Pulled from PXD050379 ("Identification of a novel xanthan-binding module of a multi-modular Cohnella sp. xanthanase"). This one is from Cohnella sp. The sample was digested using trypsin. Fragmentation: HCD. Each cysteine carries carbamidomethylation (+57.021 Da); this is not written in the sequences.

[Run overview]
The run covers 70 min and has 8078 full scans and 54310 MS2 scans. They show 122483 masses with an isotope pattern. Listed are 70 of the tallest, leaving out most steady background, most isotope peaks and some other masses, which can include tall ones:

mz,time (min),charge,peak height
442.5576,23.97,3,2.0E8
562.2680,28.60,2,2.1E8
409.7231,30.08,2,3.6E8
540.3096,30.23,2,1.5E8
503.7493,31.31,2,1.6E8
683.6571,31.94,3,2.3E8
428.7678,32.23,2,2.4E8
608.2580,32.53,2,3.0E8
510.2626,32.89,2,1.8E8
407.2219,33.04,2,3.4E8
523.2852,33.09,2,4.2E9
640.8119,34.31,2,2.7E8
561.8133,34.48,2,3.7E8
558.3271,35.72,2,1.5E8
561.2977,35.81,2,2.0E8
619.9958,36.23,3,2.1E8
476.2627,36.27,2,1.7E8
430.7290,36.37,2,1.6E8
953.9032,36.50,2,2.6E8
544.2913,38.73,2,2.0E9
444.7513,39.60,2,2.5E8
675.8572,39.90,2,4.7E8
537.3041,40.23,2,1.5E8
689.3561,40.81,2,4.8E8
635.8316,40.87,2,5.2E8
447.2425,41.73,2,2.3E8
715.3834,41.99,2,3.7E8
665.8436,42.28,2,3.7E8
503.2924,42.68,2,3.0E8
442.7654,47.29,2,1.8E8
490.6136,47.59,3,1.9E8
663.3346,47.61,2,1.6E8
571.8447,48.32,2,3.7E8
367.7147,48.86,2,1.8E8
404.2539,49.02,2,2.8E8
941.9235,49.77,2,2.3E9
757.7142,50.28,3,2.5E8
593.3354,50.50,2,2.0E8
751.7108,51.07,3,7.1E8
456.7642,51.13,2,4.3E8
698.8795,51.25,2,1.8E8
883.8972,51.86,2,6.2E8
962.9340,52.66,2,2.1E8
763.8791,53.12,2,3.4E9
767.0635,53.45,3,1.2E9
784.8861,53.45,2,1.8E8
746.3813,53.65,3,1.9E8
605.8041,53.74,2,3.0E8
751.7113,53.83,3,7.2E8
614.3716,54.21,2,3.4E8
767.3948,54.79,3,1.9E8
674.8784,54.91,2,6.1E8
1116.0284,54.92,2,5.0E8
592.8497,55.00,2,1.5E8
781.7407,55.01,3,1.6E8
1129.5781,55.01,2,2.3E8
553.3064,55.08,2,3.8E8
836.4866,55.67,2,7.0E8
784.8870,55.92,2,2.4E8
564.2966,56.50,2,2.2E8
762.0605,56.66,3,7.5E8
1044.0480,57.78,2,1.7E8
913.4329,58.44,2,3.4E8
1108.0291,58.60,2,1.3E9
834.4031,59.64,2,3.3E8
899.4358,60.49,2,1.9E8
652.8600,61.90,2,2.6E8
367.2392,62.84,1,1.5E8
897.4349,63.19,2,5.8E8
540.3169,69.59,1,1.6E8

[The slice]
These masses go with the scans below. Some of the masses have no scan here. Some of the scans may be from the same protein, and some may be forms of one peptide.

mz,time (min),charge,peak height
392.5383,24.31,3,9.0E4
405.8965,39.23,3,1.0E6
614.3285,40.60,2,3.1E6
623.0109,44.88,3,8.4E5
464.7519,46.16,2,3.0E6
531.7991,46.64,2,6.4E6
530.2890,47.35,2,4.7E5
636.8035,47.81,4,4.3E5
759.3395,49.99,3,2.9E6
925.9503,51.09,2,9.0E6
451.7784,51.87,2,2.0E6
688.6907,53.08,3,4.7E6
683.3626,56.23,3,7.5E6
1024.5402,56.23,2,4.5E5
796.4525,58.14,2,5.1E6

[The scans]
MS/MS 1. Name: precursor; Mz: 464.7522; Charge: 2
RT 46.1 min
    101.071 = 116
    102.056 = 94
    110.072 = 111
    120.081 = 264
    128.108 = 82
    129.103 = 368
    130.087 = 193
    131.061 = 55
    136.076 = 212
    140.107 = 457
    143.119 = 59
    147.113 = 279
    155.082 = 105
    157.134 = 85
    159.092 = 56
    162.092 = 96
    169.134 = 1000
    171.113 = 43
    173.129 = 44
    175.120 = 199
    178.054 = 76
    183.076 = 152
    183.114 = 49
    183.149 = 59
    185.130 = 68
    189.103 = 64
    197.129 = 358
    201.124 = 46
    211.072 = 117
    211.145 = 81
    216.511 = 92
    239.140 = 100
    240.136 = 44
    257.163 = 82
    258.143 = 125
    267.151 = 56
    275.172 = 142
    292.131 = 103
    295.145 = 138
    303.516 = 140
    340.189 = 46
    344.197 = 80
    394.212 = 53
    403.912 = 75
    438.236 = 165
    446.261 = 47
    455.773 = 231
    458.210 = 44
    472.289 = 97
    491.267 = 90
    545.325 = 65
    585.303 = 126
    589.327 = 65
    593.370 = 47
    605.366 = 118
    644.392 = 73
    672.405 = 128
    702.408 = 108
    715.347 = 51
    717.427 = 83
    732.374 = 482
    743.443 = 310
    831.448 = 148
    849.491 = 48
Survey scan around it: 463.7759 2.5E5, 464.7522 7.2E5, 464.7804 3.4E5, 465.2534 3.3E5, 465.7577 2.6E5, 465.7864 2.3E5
Peak assignments:
101.071,Q immonium
120.081,F immonium
129.103,y1-H2O
130.087,y1-NH3
136.076,Y immonium
147.113,y1
169.134,a2
197.129,b2
257.163,y2-H2O
258.143,y2-NH3
267.151,internal-FF-CO
275.172,y2
292.131,internal-YQ
295.145,internal-FF
344.197,b3
394.212,internal-VFF
438.236,y3
458.210,internal-FFY
491.267,b4
585.303,y4
715.347,y5-NH3
732.374,y5
831.448,y6
What it could be: {"PVFFYQK": 0.99}

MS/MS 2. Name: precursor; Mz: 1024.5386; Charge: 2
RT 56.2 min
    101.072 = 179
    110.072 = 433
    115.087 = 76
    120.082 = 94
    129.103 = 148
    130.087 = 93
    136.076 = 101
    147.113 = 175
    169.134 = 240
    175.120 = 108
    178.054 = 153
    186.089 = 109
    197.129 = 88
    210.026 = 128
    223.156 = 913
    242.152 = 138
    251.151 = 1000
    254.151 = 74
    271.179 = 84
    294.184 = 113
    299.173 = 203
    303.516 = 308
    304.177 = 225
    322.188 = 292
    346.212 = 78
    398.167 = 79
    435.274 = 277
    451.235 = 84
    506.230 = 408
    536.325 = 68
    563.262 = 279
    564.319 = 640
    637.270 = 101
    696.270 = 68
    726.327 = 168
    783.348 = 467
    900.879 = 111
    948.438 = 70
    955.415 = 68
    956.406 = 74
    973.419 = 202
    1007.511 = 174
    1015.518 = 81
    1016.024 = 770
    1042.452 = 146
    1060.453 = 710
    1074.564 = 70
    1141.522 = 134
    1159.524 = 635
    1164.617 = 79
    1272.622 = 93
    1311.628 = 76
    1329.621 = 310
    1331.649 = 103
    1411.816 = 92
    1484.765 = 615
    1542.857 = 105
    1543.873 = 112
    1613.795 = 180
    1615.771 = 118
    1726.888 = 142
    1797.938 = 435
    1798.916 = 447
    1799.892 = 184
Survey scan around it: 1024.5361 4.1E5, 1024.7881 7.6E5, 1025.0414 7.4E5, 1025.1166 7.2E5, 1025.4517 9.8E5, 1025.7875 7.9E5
Peak assignments:
110.072,H immonium
120.082,F immonium
223.156,a2
251.151,b2
304.177,b3-H2O
322.188,b3
435.274,b4
506.230,y5
536.325,a5
564.319,b5
637.270,y6
1016.024,precursor-NH3 2+
1074.564,y10
1411.816,b13
1484.765,y14
1542.857,b14
1543.873,b14 iso1
1613.795,y15
1726.888,y16
1797.938,y17
What it could be: {"HIALEPLAERPAIMPEGGF": 0.90}

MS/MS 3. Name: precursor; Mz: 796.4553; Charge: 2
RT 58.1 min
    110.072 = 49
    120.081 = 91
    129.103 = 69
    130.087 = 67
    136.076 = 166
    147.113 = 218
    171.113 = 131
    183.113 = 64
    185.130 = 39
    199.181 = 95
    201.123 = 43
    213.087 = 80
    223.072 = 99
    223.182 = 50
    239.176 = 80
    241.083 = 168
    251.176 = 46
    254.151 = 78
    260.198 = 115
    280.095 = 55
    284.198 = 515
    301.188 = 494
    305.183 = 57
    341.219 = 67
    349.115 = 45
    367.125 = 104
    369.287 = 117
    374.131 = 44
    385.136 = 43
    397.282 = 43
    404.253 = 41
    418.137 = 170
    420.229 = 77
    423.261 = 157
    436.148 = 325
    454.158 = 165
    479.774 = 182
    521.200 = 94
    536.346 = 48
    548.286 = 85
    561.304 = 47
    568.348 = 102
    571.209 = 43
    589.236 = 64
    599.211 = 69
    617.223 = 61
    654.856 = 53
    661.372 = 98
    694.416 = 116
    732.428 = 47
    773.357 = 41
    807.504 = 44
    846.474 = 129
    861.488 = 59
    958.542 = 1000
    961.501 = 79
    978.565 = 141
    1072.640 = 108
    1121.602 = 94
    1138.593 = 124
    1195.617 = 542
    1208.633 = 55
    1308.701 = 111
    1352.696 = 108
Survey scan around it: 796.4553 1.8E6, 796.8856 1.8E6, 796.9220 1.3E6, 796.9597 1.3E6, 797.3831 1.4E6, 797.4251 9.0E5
Peak assignments:
129.103,y1-H2O
130.087,y1-NH3
136.076,Y immonium
147.113,y1
171.113,b2
260.198,y2
284.198,b3
341.219,internal-GLIG
369.287,a4
397.282,b4
404.253,y7 2+
423.261,y3
536.346,y4
654.856,y12 2+
694.416,y6
807.504,y7
978.565,y9
1138.593,y10
1195.617,y11
1308.701,y12
What it could be: {"IGLIGCGNISAIYLK": 0.99}

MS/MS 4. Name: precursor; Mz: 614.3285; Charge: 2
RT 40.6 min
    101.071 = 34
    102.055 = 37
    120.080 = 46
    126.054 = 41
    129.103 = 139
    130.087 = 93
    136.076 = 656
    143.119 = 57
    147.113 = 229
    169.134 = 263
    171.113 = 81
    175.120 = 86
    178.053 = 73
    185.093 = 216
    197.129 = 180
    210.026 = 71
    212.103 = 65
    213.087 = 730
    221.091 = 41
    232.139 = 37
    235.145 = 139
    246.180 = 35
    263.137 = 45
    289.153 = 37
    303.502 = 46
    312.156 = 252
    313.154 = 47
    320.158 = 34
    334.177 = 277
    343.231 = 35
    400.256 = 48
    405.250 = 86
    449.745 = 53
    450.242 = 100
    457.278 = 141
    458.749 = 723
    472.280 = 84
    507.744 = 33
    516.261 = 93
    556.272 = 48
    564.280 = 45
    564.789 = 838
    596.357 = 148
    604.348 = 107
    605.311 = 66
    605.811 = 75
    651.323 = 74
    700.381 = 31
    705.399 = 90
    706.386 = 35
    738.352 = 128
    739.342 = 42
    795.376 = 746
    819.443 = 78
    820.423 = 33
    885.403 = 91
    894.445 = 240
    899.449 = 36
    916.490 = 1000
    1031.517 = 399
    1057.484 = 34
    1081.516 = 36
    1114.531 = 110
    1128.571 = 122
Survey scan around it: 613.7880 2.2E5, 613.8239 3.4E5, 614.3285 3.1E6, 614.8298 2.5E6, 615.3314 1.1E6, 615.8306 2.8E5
Peak assignments:
120.080,F immonium
129.103,y1-H2O
130.087,y1-NH3
147.113,y1
169.134,a2
185.093,internal-PD-CO
197.129,b2
212.103,internal-PN
213.087,internal-PD
246.180,y2
312.156,b3
313.154,internal-PNT
343.231,y3
400.256,y4
449.745,y9-H2O 2+
457.278,y5
458.749,y9 2+
507.744,y10-NH3 2+
516.261,y10 2+
556.272,y11-NH3 2+
564.789,y11 2+
604.348,y6
605.811,precursor-NH3 2+
705.399,y7
819.443,y8
916.490,y9
1031.517,y10
1128.571,y11
What it could be: {"VPDPNTFGGPVK": 0.99}

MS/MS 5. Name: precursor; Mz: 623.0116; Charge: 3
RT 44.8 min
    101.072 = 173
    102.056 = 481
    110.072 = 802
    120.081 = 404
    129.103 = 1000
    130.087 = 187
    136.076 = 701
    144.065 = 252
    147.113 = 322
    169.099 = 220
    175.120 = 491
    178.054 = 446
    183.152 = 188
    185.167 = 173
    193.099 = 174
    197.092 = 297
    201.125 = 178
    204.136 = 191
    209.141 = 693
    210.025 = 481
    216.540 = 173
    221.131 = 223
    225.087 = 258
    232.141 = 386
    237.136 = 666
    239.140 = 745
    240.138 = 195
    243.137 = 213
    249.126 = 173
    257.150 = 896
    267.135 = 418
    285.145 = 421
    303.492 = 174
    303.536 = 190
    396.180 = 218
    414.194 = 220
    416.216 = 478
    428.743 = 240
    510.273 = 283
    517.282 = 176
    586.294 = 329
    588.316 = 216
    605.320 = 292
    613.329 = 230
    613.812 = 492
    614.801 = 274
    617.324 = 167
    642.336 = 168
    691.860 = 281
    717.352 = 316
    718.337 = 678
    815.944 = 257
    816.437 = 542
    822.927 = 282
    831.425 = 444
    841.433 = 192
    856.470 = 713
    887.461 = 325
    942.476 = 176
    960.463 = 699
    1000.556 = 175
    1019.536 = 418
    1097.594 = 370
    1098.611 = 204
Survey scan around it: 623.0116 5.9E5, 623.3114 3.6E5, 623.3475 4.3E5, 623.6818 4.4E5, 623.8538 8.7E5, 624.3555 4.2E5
Peak assignments:
101.072,Q immonium
102.056,E immonium
110.072,H immonium
136.076,Y immonium
175.120,y1
209.141,a2
232.141,y2
237.136,b2
257.150,b4 2+
588.316,y5
617.324,precursor-NH3 3+
642.336,b5
717.352,y6
815.944,y14 2+
816.437,y7
856.470,y15-H2O 2+
887.461,y8
1000.556,y9
1097.594,y10
What it could be: {"HVYLEKPLAVELQDGR": 0.99}

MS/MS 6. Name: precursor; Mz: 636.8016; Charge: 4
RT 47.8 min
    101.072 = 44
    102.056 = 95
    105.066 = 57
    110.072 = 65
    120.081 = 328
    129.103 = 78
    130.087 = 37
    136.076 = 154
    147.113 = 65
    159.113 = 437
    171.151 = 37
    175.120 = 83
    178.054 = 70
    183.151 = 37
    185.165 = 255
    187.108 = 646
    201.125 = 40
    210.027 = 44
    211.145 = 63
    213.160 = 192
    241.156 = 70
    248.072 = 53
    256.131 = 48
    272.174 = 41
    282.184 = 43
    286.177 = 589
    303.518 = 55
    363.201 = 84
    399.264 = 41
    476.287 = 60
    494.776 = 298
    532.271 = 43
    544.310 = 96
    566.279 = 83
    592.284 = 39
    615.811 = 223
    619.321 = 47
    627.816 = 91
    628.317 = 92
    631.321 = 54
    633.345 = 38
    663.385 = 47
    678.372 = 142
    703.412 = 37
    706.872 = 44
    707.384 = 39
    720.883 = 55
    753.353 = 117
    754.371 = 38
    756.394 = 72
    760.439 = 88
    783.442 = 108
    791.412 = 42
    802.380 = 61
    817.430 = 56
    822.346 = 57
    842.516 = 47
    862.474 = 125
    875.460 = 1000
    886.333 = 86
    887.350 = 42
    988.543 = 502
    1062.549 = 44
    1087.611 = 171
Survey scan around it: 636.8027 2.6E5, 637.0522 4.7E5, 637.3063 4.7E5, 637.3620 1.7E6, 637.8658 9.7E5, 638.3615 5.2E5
Peak assignments: no assignments
What it could be: no reliable match

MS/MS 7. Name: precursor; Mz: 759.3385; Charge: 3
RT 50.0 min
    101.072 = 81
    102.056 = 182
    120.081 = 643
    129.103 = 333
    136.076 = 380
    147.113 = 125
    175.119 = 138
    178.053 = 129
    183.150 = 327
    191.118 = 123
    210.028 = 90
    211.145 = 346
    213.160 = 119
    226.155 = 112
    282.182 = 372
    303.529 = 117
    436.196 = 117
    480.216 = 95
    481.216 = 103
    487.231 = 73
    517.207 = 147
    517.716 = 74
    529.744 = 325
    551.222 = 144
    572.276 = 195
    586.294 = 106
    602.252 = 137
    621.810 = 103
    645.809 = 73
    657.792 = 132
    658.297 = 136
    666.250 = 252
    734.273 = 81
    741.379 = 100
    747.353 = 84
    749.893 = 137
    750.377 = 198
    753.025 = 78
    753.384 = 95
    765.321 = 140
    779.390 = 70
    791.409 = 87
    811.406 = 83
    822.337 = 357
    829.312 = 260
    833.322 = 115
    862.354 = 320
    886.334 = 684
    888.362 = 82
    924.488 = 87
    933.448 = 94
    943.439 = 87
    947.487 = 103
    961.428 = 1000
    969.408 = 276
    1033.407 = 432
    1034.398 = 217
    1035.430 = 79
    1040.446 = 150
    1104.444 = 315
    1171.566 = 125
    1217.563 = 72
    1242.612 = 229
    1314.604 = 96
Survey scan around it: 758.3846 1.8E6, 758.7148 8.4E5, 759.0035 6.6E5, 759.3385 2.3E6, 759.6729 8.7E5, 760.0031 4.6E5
Peak assignments:
102.056,E immonium
120.081,F immonium
136.076,Y immonium
175.119,y1
183.150,internal-PL-CO
211.145,internal-PL
226.155,b2
282.182,internal-PLA
436.196,y3
481.216,b9 2+
517.207,y8 2+
529.744,b10 2+
551.222,y4
586.294,b11 2+
602.252,y5-CH4SO
621.810,b12 2+
657.792,y11 2+
658.297,y11 2+ iso1
666.250,y5
765.321,y6-CH4SO
822.337,y7-CH4SO
829.312,y6
862.354,b8
886.334,y7
961.428,b9
969.408,y8-CH4SO
1033.407,y8
1040.446,y9-CH4SO
1104.444,y9
1171.566,b11
1242.612,b12
1314.604,y11
What it could be: {"KPGGDYEDVPLAFGYDDNM(+15.99)R at M+1": 0.99}

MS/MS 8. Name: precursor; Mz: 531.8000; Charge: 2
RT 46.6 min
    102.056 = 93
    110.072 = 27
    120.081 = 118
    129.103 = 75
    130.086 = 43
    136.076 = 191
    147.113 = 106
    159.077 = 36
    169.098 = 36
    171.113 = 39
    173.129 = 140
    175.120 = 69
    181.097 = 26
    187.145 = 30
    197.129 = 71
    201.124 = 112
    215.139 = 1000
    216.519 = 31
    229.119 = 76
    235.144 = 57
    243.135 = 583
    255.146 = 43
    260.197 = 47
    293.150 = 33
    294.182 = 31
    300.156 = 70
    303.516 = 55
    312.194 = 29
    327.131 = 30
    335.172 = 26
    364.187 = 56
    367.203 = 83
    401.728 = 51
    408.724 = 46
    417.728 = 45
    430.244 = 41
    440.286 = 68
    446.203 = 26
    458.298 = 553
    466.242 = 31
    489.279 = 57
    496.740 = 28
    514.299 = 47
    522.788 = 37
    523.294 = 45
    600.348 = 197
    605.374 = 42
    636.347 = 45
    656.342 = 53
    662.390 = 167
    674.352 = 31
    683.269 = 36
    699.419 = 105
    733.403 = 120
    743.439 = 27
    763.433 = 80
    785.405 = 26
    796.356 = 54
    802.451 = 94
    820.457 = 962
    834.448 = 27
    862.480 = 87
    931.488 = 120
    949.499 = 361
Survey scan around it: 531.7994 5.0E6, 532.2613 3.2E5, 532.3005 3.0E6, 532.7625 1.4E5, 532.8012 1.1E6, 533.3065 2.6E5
Peak assignments: no assignments
What it could be: no confident match

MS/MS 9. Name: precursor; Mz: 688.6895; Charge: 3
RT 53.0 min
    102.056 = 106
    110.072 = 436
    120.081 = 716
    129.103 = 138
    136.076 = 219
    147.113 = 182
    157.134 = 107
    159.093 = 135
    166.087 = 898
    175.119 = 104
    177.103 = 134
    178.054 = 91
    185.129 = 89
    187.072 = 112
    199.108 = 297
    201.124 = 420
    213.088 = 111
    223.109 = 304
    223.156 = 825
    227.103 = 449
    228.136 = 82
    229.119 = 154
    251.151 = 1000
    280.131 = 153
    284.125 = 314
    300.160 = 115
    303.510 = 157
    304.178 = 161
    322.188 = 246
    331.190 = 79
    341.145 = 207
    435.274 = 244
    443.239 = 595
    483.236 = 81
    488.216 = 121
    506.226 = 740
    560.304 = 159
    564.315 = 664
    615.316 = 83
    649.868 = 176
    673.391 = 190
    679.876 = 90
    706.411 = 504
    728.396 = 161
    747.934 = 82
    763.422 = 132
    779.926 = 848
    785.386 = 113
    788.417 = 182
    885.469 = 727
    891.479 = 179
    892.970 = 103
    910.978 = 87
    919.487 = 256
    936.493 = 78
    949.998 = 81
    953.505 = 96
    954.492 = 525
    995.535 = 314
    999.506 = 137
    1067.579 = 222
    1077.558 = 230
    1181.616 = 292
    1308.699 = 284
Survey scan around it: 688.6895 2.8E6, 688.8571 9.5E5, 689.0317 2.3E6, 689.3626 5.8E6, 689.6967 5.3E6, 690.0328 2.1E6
Against scan 2, this peptide measures about 15.98 Da heavier. Shared peaks include scan 2's b2, b3, b4, b5 and y5.
Peak assignments:
102.056,E immonium
110.072,H immonium
120.081,F immonium
157.134,internal-IA-CO
166.087,y1
185.129,internal-IA
187.072,internal-EG
199.108,internal-EP-CO
223.109,y2
223.156,a2
227.103,internal-EP
251.151,b2
280.131,y3
284.125,internal-PEG
304.178,b3-H2O
322.188,b3
331.190,b6 2+
341.145,internal-PEGG
435.274,b4
488.216,y5-H2O
506.226,y5
564.315,b5
649.868,b12 2+
706.411,b13 2+
779.926,b14 2+
892.970,b16 2+
949.998,b18 2+
What it could be: {"HIALEPLAERPAIM(+15.99)PEGGF": 0.99}

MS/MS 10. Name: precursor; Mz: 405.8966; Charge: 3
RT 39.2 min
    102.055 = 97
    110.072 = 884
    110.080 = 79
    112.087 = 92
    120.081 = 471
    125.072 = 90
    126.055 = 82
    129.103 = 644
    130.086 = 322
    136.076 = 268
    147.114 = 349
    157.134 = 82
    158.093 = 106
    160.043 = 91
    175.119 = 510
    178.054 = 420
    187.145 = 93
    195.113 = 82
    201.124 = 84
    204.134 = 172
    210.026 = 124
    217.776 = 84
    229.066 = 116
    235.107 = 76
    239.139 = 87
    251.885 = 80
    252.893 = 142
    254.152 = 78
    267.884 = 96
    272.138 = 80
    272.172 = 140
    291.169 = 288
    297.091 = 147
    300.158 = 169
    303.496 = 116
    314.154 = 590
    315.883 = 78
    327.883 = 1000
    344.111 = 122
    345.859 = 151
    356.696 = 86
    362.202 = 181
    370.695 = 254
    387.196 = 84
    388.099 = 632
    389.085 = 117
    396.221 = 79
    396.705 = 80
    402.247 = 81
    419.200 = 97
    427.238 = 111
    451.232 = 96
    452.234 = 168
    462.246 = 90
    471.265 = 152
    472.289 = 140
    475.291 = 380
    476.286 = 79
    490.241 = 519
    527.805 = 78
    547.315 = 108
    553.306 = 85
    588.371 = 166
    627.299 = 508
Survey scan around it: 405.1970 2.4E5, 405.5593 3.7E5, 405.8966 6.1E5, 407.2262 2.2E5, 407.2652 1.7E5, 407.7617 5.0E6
Peak assignments:
110.072,H immonium
112.087,R-NH3 immonium
120.081,F immonium
129.103,y1-H2O
130.086,y1-NH3
147.114,y1
204.134,y2
272.138,b2
314.154,b5 2+
362.202,y4
370.695,b6 2+
419.200,b3
427.238,b7 2+
462.246,b8-NH3 2+
475.291,y5
490.241,b4
588.371,y6
627.299,b5
What it could be: {"RDFAHILSAGK at M+1": 0.99}

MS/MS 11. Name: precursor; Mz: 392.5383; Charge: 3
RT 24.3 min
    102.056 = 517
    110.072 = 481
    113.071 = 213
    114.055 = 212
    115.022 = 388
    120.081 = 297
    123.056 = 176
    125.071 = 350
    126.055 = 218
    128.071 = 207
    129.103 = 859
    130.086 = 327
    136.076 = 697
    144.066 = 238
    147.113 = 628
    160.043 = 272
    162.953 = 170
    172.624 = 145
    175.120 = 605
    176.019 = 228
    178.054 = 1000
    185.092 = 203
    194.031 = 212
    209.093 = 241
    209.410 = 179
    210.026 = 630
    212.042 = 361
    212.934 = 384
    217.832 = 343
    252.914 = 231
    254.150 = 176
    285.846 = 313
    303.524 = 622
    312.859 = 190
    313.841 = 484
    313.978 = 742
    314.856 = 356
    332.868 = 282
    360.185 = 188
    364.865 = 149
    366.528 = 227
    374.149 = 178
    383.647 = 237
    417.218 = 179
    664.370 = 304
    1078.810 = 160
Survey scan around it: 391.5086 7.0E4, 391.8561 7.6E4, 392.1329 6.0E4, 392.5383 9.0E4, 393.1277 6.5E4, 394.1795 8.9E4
Peak assignments: no assignments
What it could be: not identified

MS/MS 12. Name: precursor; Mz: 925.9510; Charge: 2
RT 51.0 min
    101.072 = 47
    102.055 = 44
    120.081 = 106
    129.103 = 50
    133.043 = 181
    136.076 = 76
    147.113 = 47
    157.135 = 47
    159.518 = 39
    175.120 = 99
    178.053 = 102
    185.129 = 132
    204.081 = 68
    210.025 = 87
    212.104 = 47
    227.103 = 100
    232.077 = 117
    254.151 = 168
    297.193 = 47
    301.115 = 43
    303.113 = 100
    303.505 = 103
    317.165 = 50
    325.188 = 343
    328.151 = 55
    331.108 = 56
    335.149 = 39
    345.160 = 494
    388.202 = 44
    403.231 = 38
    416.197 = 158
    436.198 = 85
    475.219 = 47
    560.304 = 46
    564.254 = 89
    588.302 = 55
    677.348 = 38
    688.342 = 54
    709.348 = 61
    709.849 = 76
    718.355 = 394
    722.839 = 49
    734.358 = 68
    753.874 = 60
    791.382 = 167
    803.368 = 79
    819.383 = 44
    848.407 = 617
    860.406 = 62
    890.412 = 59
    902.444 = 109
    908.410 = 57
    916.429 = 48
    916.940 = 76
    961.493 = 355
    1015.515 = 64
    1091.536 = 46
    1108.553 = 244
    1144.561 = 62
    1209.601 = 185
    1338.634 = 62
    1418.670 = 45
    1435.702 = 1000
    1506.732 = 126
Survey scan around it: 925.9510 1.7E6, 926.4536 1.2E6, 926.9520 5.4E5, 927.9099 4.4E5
Peak assignments:
101.072,Q immonium
102.055,E immonium
120.081,F immonium
133.043,C(cam) immonium
157.135,a2
175.120,y1
185.129,b2
204.081,internal-AC-CO
227.103,internal-PE
232.077,internal-AC
303.113,internal-ACA
317.165,a3
328.151,internal-PET
335.149,y2
345.160,b3
388.202,a4
416.197,b4
436.198,y3
475.219,internal-PETF
564.254,y4
588.302,internal-PETFL
677.348,y5
709.348,y13-H2O 2+
709.849,y13-NH3 2+
718.355,y13 2+
734.358,y6
753.874,y14 2+
791.382,y7
848.407,y8
860.406,y16-H2O 2+
890.412,b8
916.940,precursor-H2O 2+
961.493,y9
1091.536,y10-NH3
1108.553,y10
1209.601,y11
1338.634,y12
1418.670,y13-NH3
1435.702,y13
1506.732,y14
What it could be: {"IACAPETFLGGGIQTCR": 0.99}

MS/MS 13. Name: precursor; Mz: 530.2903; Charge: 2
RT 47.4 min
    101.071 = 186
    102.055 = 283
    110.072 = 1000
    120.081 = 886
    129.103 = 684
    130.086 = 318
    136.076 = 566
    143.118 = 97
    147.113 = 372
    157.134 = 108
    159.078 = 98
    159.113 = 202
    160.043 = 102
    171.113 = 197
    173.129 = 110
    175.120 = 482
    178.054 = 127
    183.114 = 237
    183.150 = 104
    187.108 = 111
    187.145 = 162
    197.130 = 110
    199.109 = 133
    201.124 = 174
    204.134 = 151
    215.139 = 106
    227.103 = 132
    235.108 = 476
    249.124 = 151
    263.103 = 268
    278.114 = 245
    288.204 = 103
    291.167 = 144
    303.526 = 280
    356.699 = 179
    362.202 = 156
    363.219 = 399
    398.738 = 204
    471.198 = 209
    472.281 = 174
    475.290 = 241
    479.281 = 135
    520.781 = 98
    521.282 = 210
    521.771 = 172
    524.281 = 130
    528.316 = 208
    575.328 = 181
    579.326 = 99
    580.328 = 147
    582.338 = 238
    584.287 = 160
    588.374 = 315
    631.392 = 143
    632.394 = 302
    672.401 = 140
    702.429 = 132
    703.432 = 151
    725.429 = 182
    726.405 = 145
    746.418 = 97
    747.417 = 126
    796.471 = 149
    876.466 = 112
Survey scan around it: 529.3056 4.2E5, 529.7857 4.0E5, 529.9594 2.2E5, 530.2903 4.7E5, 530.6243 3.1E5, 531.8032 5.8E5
Peak assignments:
110.072,H immonium
120.081,F immonium
129.103,y1-H2O
130.086,y1-NH3
147.113,y1
159.078,internal-SA
173.129,internal-LS-CO
183.114,internal-LS-H2O
187.108,y2-NH3
201.124,internal-LS
204.134,y2
235.108,a2
263.103,b2
362.202,y4
363.219,y7 2+
398.738,y8 2+
471.198,b4
472.281,y9 2+
475.290,y5
520.781,precursor-H2O 2+
521.282,precursor-NH3 2+
584.287,b5
588.374,y6
725.429,y7
796.471,y8
What it could be: {"DFAHILSAGK at M+1": 0.99}

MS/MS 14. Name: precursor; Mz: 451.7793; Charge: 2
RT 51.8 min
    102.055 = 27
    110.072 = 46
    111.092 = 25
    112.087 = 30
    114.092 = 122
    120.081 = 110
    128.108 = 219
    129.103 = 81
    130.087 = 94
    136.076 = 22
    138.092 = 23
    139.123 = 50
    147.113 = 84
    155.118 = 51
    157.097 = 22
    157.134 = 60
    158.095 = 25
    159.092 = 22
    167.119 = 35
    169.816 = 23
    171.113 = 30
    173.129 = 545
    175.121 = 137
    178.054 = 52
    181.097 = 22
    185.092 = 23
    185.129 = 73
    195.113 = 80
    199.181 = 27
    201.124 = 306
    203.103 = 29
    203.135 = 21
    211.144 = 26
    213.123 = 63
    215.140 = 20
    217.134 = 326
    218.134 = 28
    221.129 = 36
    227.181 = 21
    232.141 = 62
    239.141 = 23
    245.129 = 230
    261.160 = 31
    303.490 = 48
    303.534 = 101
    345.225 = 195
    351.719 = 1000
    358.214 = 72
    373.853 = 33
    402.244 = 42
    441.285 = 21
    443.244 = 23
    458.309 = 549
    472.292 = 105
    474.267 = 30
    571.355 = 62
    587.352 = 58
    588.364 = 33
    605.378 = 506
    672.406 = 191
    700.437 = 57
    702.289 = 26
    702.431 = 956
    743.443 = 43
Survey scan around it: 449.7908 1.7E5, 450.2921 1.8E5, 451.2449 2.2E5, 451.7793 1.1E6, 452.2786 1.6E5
Peak assignments:
112.087,R-NH3 immonium
120.081,F immonium
158.095,y1-NH3
171.113,internal-LG
173.129,a2
175.121,y1
201.124,b2
217.134,internal-PF-CO
232.141,y2
245.129,internal-PF
261.160,internal-FL
345.225,y3
351.719,y6 2+
358.214,internal-PFL
402.244,y7 2+
441.285,y4-NH3
458.309,y4
605.378,y5
702.431,y6
What it could be: {"VTPFLLGR": 0.99}

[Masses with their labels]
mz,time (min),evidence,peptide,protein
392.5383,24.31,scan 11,unlabelled,-
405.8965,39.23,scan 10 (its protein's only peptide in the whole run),RDFAHILSAGK at M+1,psuG (rests on one peptide)
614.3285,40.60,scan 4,VPDPNTFGGPVK,Gfo/Idh/MocA family oxidoreductase (A0ABT6TKY3)
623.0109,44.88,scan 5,HVYLEKPLAVELQDGR,Gfo/Idh/MocA family oxidoreductase (A0ABT6TKY3)
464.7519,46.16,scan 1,PVFFYQK,Gfo/Idh/MocA family oxidoreductase (A0ABT6TKY3)
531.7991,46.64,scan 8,unlabelled,-
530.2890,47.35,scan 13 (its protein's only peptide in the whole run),DFAHILSAGK at M+1,psuG (rests on one peptide)
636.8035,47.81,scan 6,unlabelled,-
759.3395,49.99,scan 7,KPGGDYEDVPLAFGYDDNM(+15.99)R at M+1,Gfo/Idh/MocA family oxidoreductase (A0ABT6TKY3)
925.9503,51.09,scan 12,IACAPETFLGGGIQTCR,Gfo/Idh/MocA family oxidoreductase (A0ABT6TKY3)
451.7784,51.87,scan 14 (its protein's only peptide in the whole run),VTPFLLGR,psuG (rests on one peptide)
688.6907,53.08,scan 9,HIALEPLAERPAIM(+15.99)PEGGF,Gfo/Idh/MocA family oxidoreductase (A0ABT6TKY3)
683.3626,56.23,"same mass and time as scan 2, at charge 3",HIALEPLAERPAIMPEGGF,Gfo/Idh/MocA family oxidoreductase (A0ABT6TKY3)
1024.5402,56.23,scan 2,HIALEPLAERPAIMPEGGF,Gfo/Idh/MocA family oxidoreductase (A0ABT6TKY3)
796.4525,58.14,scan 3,IGLIGCGNISAIYLK,Gfo/Idh/MocA family oxidoreductase (A0ABT6TKY3)

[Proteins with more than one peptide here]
- Scans 1, 2, 3, 4, 5, 7, 9 and 12: 7 peptides of Gfo/Idh/MocA family oxidoreductase (KB449_21185, A0ABT6TKY3, Cohnella hashimotonis). These scans cover residues 6-20, 90-105, 118-134, 164-170, 268-279, 282-301 and 344-362 of its 363 residues.
- Scans 10, 13 and 14: 3 peptides of Pseudouridine-5'-phosphate glycosidase (psuG, A0ABT6TQY6, Cohnella hashimotonis). These scans cover residues 90-100 and 262-269 of its 303 residues.